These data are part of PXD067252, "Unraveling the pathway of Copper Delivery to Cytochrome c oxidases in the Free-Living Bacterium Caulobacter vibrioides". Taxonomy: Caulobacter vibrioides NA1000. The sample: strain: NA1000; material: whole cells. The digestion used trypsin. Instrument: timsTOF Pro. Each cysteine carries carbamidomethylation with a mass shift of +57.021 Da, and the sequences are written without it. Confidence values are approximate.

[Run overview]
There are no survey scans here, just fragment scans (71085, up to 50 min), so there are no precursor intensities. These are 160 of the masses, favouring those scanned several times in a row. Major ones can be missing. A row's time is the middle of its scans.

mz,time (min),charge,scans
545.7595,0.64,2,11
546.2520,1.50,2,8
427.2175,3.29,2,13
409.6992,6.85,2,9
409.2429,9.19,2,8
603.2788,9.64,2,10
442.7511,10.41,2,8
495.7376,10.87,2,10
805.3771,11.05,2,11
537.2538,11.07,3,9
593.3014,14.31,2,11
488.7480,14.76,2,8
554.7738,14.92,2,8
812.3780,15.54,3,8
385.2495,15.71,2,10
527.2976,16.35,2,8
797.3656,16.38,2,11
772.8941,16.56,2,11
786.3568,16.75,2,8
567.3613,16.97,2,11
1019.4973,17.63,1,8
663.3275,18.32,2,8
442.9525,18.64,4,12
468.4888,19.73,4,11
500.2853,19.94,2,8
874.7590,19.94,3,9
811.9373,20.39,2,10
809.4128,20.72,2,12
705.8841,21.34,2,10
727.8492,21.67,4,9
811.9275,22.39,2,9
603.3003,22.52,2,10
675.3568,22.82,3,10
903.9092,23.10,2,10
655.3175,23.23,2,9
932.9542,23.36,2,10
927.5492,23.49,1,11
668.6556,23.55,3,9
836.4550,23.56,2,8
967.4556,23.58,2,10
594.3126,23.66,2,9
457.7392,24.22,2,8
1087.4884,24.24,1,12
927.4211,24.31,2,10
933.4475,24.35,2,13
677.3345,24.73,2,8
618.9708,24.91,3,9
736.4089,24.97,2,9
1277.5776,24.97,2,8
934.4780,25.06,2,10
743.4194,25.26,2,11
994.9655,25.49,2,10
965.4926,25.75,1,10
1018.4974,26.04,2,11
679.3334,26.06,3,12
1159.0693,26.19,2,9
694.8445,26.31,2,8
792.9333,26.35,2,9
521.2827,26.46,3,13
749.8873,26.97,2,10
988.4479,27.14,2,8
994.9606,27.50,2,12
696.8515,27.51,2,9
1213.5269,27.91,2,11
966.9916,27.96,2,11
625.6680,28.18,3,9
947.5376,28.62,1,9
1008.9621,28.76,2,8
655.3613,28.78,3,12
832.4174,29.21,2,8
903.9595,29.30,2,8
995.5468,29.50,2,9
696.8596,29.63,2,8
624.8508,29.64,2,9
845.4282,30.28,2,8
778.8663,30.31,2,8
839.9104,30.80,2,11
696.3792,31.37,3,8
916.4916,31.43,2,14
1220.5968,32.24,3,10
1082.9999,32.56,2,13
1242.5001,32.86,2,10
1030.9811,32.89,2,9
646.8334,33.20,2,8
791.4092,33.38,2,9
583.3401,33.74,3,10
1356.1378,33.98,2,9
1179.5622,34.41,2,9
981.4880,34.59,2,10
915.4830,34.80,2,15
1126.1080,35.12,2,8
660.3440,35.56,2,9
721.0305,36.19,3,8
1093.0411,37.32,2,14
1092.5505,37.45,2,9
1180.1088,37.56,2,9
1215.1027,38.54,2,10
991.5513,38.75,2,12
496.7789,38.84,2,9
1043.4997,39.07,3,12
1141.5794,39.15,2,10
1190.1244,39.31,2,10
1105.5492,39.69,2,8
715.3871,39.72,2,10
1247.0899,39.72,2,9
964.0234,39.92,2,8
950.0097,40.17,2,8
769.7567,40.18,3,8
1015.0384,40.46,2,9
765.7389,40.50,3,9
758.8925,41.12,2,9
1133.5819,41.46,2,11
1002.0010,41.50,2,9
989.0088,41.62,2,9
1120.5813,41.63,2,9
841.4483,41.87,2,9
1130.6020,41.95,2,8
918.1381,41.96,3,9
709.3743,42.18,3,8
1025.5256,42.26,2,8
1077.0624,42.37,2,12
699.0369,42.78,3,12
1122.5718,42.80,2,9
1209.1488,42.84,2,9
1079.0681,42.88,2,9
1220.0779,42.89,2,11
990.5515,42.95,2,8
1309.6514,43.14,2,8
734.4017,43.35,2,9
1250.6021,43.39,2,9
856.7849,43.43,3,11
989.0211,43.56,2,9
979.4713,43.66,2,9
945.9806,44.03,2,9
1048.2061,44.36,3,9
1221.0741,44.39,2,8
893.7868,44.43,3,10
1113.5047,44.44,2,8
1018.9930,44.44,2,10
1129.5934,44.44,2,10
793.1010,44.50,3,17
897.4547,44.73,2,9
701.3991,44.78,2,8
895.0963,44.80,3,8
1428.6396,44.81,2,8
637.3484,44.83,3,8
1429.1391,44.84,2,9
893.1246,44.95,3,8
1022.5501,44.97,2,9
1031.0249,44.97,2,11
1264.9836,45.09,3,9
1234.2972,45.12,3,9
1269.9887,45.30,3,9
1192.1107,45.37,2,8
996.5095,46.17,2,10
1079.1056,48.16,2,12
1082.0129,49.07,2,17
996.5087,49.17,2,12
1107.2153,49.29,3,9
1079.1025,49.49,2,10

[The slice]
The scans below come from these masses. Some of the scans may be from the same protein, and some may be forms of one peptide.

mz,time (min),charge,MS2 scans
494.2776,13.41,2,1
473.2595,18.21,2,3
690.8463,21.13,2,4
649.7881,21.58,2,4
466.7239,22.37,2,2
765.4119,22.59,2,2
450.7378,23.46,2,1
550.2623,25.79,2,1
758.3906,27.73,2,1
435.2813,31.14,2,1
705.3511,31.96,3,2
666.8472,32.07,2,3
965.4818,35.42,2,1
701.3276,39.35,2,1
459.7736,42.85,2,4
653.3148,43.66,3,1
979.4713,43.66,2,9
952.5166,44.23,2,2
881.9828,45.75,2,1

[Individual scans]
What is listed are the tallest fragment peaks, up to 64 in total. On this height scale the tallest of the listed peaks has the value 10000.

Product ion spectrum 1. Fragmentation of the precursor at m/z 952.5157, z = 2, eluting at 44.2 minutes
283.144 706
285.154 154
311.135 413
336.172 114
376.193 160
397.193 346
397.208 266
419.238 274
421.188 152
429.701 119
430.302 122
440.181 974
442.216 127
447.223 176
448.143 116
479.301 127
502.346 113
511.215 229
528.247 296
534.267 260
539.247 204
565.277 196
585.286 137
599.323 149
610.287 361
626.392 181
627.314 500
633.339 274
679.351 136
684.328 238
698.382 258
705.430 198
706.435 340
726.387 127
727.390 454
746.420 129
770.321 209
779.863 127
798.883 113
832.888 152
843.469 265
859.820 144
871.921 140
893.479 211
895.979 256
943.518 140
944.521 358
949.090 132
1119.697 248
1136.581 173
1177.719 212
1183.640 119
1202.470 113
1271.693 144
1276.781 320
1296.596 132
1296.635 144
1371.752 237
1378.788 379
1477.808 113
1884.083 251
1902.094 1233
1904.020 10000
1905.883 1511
Hits:
* IPAHDVLESVEGALGQIR (prob. 0.90)
Fragment assignments:
| m/z | ion |
|---|---|
| 843.469 | y8 |
| 1271.693 | y12 |
| 895.979 | y17²⁺ |
| 419.238 | b4 |
| 534.267 | b5 |
| 633.339 | b6 |
| 746.420 | b7 |
| 943.518 | precursor-H2O²⁺ |
| 1904.020 | precursor |
Looks chimeric with: YFEVACNEGMGFALVAK (2+, m/z 953.45): y4 430.302, b3 440.181, b4 539.247, b5 610.287, y7 705.430, b6 770.321, y11 1136.581

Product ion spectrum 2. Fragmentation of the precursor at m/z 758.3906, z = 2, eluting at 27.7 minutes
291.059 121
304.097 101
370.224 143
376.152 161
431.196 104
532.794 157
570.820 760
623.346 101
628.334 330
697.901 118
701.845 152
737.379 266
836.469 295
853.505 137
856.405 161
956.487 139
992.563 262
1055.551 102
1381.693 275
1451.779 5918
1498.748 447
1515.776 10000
Hits:
* LM(ox)DMGVTINRPPR (prob. 0.90)
Fragment assignments:
| m/z | ion |
|---|---|
| 853.505 | y7 |
| 570.820 | y10²⁺ |
| 628.334 | y11²⁺ |
| 701.845 | y12²⁺ |
| 376.152 | b3 |
| 836.469 | y7-NH3 |
| 992.563 | y9-NH3 |
| 1515.776 | precursor |

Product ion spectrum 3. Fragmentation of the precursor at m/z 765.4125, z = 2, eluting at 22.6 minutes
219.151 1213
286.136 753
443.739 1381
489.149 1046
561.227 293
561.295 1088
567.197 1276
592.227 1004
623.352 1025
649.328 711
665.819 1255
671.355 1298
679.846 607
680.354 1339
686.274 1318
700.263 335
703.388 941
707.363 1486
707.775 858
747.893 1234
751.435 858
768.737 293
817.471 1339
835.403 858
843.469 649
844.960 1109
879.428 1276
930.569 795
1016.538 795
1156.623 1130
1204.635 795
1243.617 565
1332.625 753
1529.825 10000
Hits:
* AVDEGQLKKDIDAK (prob. 0.90)
Fragment assignments:
| m/z | ion |
|---|---|
| 561.295 | y5 |
| 817.471 | y7 |
| 930.569 | y8 |
| 680.354 | y12²⁺ |
| 286.136 | b3 |
| 671.355 | y12-H2O²⁺ |

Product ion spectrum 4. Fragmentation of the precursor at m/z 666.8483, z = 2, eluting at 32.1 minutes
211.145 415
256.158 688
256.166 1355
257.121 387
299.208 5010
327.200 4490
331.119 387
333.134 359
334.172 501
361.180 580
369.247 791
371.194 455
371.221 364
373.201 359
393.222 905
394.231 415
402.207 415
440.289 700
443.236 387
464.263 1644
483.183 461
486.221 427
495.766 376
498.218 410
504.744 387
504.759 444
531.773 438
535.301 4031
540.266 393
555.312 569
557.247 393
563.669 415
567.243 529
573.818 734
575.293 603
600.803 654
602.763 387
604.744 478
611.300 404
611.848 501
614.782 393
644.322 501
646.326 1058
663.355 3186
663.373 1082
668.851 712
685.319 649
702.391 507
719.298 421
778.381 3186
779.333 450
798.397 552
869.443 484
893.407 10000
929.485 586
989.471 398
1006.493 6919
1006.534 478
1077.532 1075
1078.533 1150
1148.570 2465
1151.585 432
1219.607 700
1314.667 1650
Hits:
* LAAAIDDQAAFAR (prob. 0.99)
Fragment assignments:
| m/z | ion |
|---|---|
| 393.222 | y3 |
| 464.263 | y4 |
| 535.301 | y5 |
| 663.355 | y6 |
| 778.381 | y7 |
| 893.407 | y8 |
| 1006.493 | y9 |
| 1077.532 | y10 |
| 1148.570 | y11 |
| 1219.607 | y12 |
| 256.166 | b3 |
| 327.200 | b4 |
| 440.289 | b5 |
| 555.312 | b6 |
| 798.397 | b8 |
| 869.443 | b9 |
| 646.326 | y6-NH3 |
| 989.471 | y9-NH3 |
| 299.208 | a4 |
| 371.194 | internal AAID |
| 1078.533 | y10 iso1 |

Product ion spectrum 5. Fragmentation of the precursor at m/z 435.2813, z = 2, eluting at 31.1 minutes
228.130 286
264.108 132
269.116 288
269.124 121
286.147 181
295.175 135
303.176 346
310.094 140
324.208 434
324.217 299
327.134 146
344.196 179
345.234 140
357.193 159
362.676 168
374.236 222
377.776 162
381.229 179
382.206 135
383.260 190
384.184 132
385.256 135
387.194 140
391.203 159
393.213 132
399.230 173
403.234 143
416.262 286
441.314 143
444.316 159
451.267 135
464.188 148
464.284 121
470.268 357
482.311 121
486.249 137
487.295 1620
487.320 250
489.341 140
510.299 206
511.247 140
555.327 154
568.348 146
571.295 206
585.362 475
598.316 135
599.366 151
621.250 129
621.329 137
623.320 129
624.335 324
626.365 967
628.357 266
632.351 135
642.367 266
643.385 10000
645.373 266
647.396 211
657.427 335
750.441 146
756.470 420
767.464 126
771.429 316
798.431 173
Hits:
* LIGVALQR (prob. 0.99)
Fragment assignments:
| m/z | ion |
|---|---|
| 303.176 | y2 |
| 416.262 | y3 |
| 487.295 | y4 |
| 643.385 | y6 |
| 756.470 | y7 |
| 383.260 | b4 |
| 286.147 | y2-NH3 |
| 399.230 | y3-NH3 |
| 470.268 | y4-NH3 |
| 626.365 | y6-NH3 |

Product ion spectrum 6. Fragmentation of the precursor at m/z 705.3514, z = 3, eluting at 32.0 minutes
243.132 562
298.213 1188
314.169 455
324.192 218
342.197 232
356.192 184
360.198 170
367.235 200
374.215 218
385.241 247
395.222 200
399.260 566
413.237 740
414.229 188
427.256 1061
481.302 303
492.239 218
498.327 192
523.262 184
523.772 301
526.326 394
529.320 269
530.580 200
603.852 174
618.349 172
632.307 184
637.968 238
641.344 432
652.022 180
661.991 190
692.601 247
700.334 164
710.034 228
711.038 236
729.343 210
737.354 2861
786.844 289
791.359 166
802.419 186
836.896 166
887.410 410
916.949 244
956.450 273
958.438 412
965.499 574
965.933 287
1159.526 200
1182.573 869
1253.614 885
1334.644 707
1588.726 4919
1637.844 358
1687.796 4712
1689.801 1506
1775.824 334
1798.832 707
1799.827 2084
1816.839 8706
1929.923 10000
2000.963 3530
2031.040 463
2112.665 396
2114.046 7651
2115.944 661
Hits:
* LAIEVDGYAHCINERPTR (prob. 0.99)
Fragment assignments:
| m/z | ion |
|---|---|
| 529.320 | y4 |
| 523.262 | y8²⁺ |
| 1182.573 | y9 |
| 1253.614 | y10 |
| 737.354 | y12²⁺ |
| 1588.726 | y13 |
| 1687.796 | y14 |
| 1816.839 | y15 |
| 1929.923 | y16 |
| 2000.963 | y17 |
| 298.213 | b3 |
| 427.256 | b4 |
| 526.326 | b5 |
| 641.344 | b6 |
| 356.192 | y3-NH3 |
| 700.334 | y11-NH3²⁺ |
| 1798.832 | y15-H2O |
| 1799.827 | y15-NH3 |
| 399.260 | a4 |
| 498.327 | a5 |
| 2114.046 | precursor |
| 243.132 | internal IE |
| 314.169 | internal AIE |
| 413.237 | internal AIEV |

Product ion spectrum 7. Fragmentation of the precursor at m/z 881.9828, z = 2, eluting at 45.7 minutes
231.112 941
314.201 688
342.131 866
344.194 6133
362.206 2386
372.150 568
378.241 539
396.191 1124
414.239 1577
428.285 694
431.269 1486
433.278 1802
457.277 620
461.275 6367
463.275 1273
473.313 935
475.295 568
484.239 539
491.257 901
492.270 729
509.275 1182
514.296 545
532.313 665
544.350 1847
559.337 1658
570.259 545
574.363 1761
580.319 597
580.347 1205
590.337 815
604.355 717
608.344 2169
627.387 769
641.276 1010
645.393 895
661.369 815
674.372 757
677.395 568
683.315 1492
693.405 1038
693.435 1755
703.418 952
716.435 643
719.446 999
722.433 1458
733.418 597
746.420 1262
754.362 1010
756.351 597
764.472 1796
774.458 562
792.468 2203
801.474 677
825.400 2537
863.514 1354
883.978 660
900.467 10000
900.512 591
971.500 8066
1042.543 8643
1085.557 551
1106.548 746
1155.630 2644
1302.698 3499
Hits:
* FTLVFLAAPEDVELAK (prob. 0.99)
Fragment assignments:
| m/z | ion |
|---|---|
| 559.337 | y5 |
| 674.372 | y6 |
| 900.467 | y8 |
| 971.500 | y9 |
| 1042.543 | y10 |
| 1155.630 | y11 |
| 1302.698 | y12 |
| 362.206 | b3 |
| 461.275 | b4 |
| 608.344 | b5 |
| 792.468 | b7 |
| 863.514 | b8 |
| 231.112 | b2-H2O |
| 344.194 | b3-H2O |
| 590.337 | b5-H2O |
| 703.418 | b6-H2O |
| 774.458 | b7-H2O |
| 433.278 | a4 |
| 580.347 | a5 |
| 764.472 | a7 |
| 342.131 | internal PED |
| 473.313 | internal LVFL |

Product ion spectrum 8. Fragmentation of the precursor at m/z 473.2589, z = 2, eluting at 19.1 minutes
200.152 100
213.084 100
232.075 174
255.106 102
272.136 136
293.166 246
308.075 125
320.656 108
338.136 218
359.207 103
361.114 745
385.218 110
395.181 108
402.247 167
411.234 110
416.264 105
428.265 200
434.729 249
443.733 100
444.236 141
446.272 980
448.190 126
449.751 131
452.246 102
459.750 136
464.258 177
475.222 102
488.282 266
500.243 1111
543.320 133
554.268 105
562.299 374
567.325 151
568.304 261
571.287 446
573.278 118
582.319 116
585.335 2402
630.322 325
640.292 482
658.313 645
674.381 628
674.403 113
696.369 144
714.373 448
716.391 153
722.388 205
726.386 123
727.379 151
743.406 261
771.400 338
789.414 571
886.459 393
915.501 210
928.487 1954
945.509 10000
Hits:
* RDLDASLR (prob. 0.99)
Fragment assignments:
| m/z | ion |
|---|---|
| 446.272 | y4 |
| 674.381 | y6 |
| 789.414 | y7 |
| 272.136 | b2 |
| 385.218 | b3 |
| 500.243 | b4 |
| 571.287 | b5 |
| 658.313 | b6 |
| 771.400 | b7 |
| 428.265 | y4-H2O |
| 255.106 | b2-NH3 |
| 554.268 | b5-NH3 |
| 640.292 | b6-H2O |
| 320.656 | b6-H2O²⁺ |
| 630.322 | a6 |
| 743.406 | a7 |
| 464.258 | precursor-H2O²⁺ |
| 945.509 | precursor |

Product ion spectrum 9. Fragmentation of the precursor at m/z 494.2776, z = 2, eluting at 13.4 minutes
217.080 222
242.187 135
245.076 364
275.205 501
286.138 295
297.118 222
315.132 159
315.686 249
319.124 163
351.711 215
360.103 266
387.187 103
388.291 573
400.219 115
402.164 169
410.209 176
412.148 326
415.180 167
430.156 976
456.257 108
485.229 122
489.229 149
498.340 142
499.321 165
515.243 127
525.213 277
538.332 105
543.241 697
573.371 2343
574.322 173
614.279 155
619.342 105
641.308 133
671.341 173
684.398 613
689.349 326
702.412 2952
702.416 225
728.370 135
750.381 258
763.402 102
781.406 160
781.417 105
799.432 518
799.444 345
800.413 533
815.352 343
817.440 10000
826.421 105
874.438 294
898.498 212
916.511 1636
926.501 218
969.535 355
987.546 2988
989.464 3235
Relative to scan 3, the neutral mass is about 542.27 Da lighter. Recurring here: scan 3's b3. Shifted by that mass: scan 3's y7 to 275.205 (y2 here), y8 to 388.291 (y3 here).
Hits:
* AVDEGQLKK (prob. 0.99)
Fragment assignments:
| m/z | ion |
|---|---|
| 275.205 | y2 |
| 388.291 | y3 |
| 573.371 | y5 |
| 702.416 | y6 |
| 351.711 | y6²⁺ |
| 817.440 | y7 |
| 916.511 | y8 |
| 286.138 | b3 |
| 415.180 | b4 |
| 498.340 | y4-H2O |
| 499.321 | y4-NH3 |
| 684.398 | y6-H2O |
| 799.432 | y7-H2O |
| 800.413 | y7-NH3 |
| 400.219 | y7-H2O²⁺ |
| 898.498 | y8-H2O |
| 387.187 | a4 |
| 987.546 | precursor |
| 217.080 | internal DE-CO |
| 242.187 | internal LK |
| 245.076 | internal DE |
| 297.118 | internal EGQ-H2O |
| 315.132 | internal EGQ |
| 430.156 | internal DEGQ |

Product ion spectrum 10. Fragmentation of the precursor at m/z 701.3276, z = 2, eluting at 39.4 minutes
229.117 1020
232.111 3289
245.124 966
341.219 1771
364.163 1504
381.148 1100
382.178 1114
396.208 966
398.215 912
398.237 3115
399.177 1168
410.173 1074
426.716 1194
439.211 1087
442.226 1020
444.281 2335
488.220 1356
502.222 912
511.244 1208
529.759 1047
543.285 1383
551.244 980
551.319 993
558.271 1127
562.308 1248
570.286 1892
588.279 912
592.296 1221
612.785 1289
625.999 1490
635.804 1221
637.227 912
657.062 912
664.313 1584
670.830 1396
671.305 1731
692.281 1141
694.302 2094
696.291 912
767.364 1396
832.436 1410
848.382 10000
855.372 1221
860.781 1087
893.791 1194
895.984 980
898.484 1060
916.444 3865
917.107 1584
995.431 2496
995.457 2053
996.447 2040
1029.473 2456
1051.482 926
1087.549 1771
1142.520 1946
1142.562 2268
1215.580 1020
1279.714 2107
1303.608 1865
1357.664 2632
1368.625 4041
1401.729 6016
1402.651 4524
Hits:
* CVLDFYCPSLK (prob. 0.90)
Fragment assignments:
| m/z | ion |
|---|---|
| 444.281 | y4 |
| 767.364 | y6 |
| 1029.473 | y8 |
| 1142.562 | y9 |
| 488.220 | b4 |
| 232.111 | a2 |

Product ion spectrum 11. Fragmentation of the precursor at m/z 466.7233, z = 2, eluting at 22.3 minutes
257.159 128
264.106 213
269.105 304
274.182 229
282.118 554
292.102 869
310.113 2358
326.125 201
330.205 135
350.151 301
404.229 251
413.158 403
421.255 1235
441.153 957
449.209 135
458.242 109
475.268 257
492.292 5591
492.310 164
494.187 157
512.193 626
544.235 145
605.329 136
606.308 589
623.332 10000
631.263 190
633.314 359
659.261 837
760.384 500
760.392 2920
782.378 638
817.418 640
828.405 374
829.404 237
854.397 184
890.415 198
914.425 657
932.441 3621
Hits:
* DGHMAFVR (prob. 0.99)
Fragment assignments:
| m/z | ion |
|---|---|
| 274.182 | y2 |
| 421.255 | y3 |
| 492.292 | y4 |
| 623.332 | y5 |
| 760.392 | y6 |
| 817.418 | y7 |
| 310.113 | b3 |
| 441.153 | b4 |
| 512.193 | b5 |
| 659.261 | b6 |
| 257.159 | y2-NH3 |
| 404.229 | y3-NH3 |
| 475.268 | y4-NH3 |
| 606.308 | y5-NH3 |
| 292.102 | b3-H2O |
| 494.187 | b5-H2O |
| 282.118 | a3 |
| 413.158 | a4 |
| 631.263 | a6 |
| 932.441 | precursor |
| 269.105 | internal HM |
| 326.125 | internal GHM |
| 350.151 | internal MAF |

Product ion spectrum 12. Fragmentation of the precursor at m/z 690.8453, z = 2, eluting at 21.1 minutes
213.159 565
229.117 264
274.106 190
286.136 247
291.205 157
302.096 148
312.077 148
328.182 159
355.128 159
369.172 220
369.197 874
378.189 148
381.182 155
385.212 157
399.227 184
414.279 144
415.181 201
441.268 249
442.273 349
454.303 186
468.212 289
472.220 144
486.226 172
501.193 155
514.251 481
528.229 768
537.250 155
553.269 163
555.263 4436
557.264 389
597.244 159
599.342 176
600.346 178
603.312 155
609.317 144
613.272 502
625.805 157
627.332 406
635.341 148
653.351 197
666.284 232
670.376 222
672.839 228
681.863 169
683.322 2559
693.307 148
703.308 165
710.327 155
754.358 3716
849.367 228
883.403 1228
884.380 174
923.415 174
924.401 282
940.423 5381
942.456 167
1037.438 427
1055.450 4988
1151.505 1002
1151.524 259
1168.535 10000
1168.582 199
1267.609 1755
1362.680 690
Hits:
* LVLDGEAQGEGHR (prob. 0.99)
Fragment assignments:
| m/z | ion |
|---|---|
| 369.197 | y3 |
| 555.263 | y5 |
| 683.322 | y6 |
| 754.358 | y7 |
| 883.403 | y8 |
| 940.423 | y9 |
| 1055.450 | y10 |
| 528.229 | y10²⁺ |
| 1168.535 | y11 |
| 1267.609 | y12 |
| 213.159 | b2 |
| 441.268 | b4 |
| 627.332 | b6 |
| 537.250 | y5-H2O |
| 369.172 | y7-NH3²⁺ |
| 1037.438 | y10-H2O |
| 1151.505 | y11-NH3 |
| 599.342 | a6 |
| 229.117 | internal LD |
| 302.096 | internal DGE |
| 415.181 | internal LDGE |

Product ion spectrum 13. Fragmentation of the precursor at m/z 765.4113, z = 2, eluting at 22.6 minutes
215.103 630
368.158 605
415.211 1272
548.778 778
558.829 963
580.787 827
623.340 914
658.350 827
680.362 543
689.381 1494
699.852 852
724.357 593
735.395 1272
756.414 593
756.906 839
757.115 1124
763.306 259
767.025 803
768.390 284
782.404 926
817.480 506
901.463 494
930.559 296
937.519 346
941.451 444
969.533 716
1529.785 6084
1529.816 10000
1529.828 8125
Same precursor as scan 3 and at about the same time. Recurring here: that scan's y7, y8 and y12²⁺.
Hits:
* AVDEGQLKKDIDAK (prob. 0.90)
Fragment assignments:
| m/z | ion |
|---|---|
| 689.381 | y6 |
| 817.480 | y7 |
| 930.559 | y8 |
| 680.362 | y12²⁺ |
| 969.533 | b9 |
| 756.414 | precursor-H2O²⁺ |
| 756.906 | precursor-NH3²⁺ |
| 1529.816 | precursor |

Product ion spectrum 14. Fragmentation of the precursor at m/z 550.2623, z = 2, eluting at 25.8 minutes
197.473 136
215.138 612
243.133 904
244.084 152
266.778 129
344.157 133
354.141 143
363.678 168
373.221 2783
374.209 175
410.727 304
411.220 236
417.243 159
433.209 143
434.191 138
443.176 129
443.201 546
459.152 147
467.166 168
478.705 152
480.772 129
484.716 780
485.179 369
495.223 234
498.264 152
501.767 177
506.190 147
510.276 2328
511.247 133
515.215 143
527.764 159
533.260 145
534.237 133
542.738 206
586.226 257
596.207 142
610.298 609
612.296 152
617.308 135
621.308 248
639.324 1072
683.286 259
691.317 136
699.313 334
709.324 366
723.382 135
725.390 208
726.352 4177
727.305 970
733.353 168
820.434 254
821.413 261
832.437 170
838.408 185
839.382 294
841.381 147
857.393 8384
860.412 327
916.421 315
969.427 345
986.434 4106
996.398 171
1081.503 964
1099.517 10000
Hits: none found

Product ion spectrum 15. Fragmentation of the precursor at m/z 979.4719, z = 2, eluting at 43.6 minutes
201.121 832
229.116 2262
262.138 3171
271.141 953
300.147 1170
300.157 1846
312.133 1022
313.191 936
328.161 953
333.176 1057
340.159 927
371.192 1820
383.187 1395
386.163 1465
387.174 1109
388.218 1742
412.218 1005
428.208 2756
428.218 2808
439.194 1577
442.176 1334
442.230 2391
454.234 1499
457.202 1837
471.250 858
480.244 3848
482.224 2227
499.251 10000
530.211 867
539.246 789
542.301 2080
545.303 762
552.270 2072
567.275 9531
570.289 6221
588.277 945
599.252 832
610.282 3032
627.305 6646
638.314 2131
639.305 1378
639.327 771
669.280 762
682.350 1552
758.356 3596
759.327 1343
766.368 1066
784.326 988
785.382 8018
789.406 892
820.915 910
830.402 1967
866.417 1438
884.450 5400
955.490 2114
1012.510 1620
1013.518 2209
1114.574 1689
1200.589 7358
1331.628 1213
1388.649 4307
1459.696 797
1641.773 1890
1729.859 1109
Hits:
* DIAQAAGMSTGAVFASFADK (prob. 0.99)
Fragment assignments:
| m/z | ion |
|---|---|
| 262.138 | y2 |
| 333.176 | y3 |
| 480.244 | y4 |
| 567.275 | y5 |
| 638.314 | y6 |
| 785.382 | y7 |
| 884.450 | y8 |
| 955.490 | y9 |
| 1012.510 | y10 |
| 1200.589 | y12 |
| 1331.628 | y13 |
| 1388.649 | y14 |
| 1459.696 | y15 |
| 229.116 | b2 |
| 300.157 | b3 |
| 428.218 | b4 |
| 499.251 | b5 |
| 570.289 | b6 |
| 627.305 | b7 |
| 758.356 | b8 |
| 1641.773 | y17-NH3 |
| 482.224 | b5-NH3 |
| 552.270 | b6-H2O |
| 610.282 | b7-NH3 |
| 201.121 | a2 |
| 271.141 | internal AQA |
| 328.161 | internal QAAG |

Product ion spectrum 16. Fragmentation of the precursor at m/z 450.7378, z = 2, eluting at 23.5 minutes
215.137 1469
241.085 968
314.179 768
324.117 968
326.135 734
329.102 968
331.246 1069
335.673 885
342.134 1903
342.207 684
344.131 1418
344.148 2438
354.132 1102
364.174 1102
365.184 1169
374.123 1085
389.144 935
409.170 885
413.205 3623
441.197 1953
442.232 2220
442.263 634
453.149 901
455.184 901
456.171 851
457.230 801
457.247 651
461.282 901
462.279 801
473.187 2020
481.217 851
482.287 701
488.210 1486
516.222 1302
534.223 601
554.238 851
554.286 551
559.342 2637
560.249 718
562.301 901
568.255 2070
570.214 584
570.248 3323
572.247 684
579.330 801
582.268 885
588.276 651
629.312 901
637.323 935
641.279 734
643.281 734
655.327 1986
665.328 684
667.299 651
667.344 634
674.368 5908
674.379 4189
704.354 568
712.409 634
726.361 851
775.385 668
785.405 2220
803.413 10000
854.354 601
Hits:
* PEDVELAK (prob. 0.99)
Fragment assignments:
| m/z | ion |
|---|---|
| 559.342 | y5 |
| 674.368 | y6 |
| 803.413 | y7 |
| 342.134 | b3 |
| 441.197 | b4 |
| 570.248 | b5 |
| 442.263 | y4-H2O |
| 785.405 | y7-H2O |
| 324.117 | b3-H2O |
| 413.205 | a4 |
| 442.232 | precursor-NH3²⁺ |
| 457.230 | internal DVEL |
| 473.187 | internal EDVE |

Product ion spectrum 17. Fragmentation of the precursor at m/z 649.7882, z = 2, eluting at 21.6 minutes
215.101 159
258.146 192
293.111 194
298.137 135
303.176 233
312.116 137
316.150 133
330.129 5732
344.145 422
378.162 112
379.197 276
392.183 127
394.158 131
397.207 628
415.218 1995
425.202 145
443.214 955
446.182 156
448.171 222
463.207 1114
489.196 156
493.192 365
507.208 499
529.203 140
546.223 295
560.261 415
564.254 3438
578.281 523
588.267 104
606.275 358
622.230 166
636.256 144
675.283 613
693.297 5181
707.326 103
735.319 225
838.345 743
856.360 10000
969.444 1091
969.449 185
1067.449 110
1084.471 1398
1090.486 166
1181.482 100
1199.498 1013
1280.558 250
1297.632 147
Hits:
* VDDIYETCQR (prob. 0.99)
Fragment assignments:
| m/z | ion |
|---|---|
| 303.176 | y2 |
| 463.207 | y3 |
| 564.254 | y4 |
| 693.297 | y5 |
| 856.360 | y6 |
| 969.444 | y7 |
| 1084.471 | y8 |
| 1199.498 | y9 |
| 215.101 | b2 |
| 330.129 | b3 |
| 443.214 | b4 |
| 606.275 | b5 |
| 735.319 | b6 |
| 446.182 | y3-NH3 |
| 675.283 | y5-H2O |
| 838.345 | y6-H2O |
| 1067.449 | y8-NH3 |
| 1181.482 | y9-H2O |
| 312.116 | b3-H2O |
| 425.202 | b4-H2O |
| 588.267 | b5-H2O |
| 415.218 | a4 |
| 578.281 | a5 |
| 707.326 | a6 |
| 293.111 | internal YE |
| 344.145 | internal DDI |
| 392.183 | internal DIY |
| 394.158 | internal YET |
| 507.208 | internal DDIY |

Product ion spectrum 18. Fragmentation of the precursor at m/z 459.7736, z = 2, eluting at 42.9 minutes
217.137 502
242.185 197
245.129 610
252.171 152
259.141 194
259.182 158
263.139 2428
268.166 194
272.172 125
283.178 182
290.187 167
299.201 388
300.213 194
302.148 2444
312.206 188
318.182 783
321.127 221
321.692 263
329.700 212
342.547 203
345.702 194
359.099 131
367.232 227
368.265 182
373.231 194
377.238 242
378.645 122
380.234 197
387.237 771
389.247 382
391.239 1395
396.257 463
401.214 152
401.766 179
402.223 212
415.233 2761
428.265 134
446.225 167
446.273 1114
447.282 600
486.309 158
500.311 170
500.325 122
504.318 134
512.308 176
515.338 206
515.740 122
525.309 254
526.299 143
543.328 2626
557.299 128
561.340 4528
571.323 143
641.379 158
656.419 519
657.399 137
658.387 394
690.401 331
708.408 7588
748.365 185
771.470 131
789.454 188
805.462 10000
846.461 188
Hits:
* LPFGLKPF (prob. 0.99)
Fragment assignments:
| m/z | ion |
|---|---|
| 263.139 | y2 |
| 391.239 | y3 |
| 504.318 | y4 |
| 561.340 | y5 |
| 708.408 | y6 |
| 805.462 | y7 |
| 415.233 | b4 |
| 656.419 | b6 |
| 377.238 | b7²⁺ |
| 245.129 | y2-H2O |
| 486.309 | y4-H2O |
| 387.237 | a4 |
| 242.185 | internal LK |
| 302.148 | internal PFG |
| 318.182 | internal FGL |
| 446.273 | internal FGLK |
| 543.328 | internal PFGLK |

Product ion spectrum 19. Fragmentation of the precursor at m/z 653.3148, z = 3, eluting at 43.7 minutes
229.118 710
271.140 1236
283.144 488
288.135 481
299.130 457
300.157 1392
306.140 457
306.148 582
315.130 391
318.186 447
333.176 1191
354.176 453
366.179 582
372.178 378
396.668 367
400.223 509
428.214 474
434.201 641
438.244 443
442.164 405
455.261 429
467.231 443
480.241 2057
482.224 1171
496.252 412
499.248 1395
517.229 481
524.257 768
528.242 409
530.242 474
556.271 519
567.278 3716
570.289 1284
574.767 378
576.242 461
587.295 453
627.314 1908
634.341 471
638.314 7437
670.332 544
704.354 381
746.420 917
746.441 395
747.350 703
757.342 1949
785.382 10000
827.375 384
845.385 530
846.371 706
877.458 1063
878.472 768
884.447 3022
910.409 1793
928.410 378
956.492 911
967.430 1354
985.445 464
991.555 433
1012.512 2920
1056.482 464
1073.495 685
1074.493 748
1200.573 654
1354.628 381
Same neutral mass as scan 15, at another charge and at about the same time. Recurring here: scan 15's y3, y4, y5, y6, y7, y8, y10 and y12.
Hits:
* DIAQAAGMSTGAVFASFADK (prob. 0.99)
Fragment assignments:
| m/z | ion |
|---|---|
| 333.176 | y3 |
| 480.241 | y4 |
| 567.278 | y5 |
| 638.314 | y6 |
| 785.382 | y7 |
| 884.447 | y8 |
| 1012.512 | y10 |
| 1200.573 | y12 |
| 229.118 | b2 |
| 300.157 | b3 |
| 428.214 | b4 |
| 499.248 | b5 |
| 570.289 | b6 |
| 627.314 | b7 |
| 845.385 | b9 |
| 1074.493 | b12 |
| 757.342 | y16-NH3²⁺ |
| 482.224 | b5-NH3 |
| 827.375 | b9-H2O |
| 928.410 | b10-H2O |
| 985.445 | b11-H2O |
| 1056.482 | b12-H2O |
| 271.140 | internal AQA |

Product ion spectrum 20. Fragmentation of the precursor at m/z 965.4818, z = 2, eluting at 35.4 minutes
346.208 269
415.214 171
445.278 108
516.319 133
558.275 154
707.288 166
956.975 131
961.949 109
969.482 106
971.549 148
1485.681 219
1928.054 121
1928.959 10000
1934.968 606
Hits: none found

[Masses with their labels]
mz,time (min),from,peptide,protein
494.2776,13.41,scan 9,AVDEGQLKK,TetR family transcriptional regulator (A0A0H3C4K4)
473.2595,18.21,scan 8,RDLDASLR,Lactoylglutathione lyase (A0A0H3C7Y0)
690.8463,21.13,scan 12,LVLDGEAQGEGHR,Sphingosine kinase/diacylglycerol kinase-related protein (A0A0H3C600)
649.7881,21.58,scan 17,VDDIYETCQR,Lactoylglutathione lyase (A0A0H3C7Y0)
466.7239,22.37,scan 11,DGHMAFVR,Lactoylglutathione lyase (A0A0H3C7Y0)
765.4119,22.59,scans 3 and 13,AVDEGQLKKDIDAK,TetR family transcriptional regulator (A0A0H3C4K4)
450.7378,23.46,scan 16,PEDVELAK,Lactoylglutathione lyase (A0A0H3C7Y0)
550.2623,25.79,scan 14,unlabelled,-
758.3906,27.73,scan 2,LM(ox)DMGVTINRPPR,Lactoylglutathione lyase (A0A0H3C7Y0)
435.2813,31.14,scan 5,LIGVALQR,TetR family transcriptional regulator (A0A0H3C4K4)
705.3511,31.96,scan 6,LAIEVDGYAHCINERPTR,Very short patch repair (Vsr) endonuclease (A0A0H3CDB8)
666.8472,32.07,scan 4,LAAAIDDQAAFAR,Cobaltochelatase subunit CobT (A0A0H3C7M1)
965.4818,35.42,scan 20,unlabelled,-
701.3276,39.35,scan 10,CVLDFYCPSLK,Very short patch repair (Vsr) endonuclease (A0A0H3CDB8)
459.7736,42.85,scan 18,LPFGLKPF,Sphingosine kinase/diacylglycerol kinase-related protein (A0A0H3C600)
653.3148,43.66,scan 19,DIAQAAGMSTGAVFASFADK,TetR family transcriptional regulator (A0A0H3C4K4)
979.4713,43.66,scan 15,DIAQAAGMSTGAVFASFADK,TetR family transcriptional regulator (A0A0H3C4K4)
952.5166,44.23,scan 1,IPAHDVLESVEGALGQIR,Very short patch repair (Vsr) endonuclease (A0A0H3CDB8)
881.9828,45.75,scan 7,FTLVFLAAPEDVELAK,Lactoylglutathione lyase (A0A0H3C7Y0)

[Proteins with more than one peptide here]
- Scans 1, 6 and 10: 3 peptides of Very short patch repair (Vsr) endonuclease (CCNA_02876, A0A0H3CDB8). These scans cover residues 48-76 and 94-111 of its 146 residues.
- Scans 2, 7, 8, 11, 16 and 17: 6 peptides of Lactoylglutathione lyase (CCNA_01375, A0A0H3C7Y0). These scans cover residues 11-18, 39-54 and 85-115 of its 145 residues.
- Scans 3, 5, 9, 13, 15 and 19: 4 peptides of TetR family transcriptional regulator (CCNA_00769, A0A0H3C4K4). These scans cover residues 52-71 and 150-171 of its 215 residues.
- Scans 12 and 18: 2 peptides of Sphingosine kinase/diacylglycerol kinase-related protein (CCNA_01218, A0A0H3C600). These scans cover residues 219-231 and 242-249 of its 330 residues.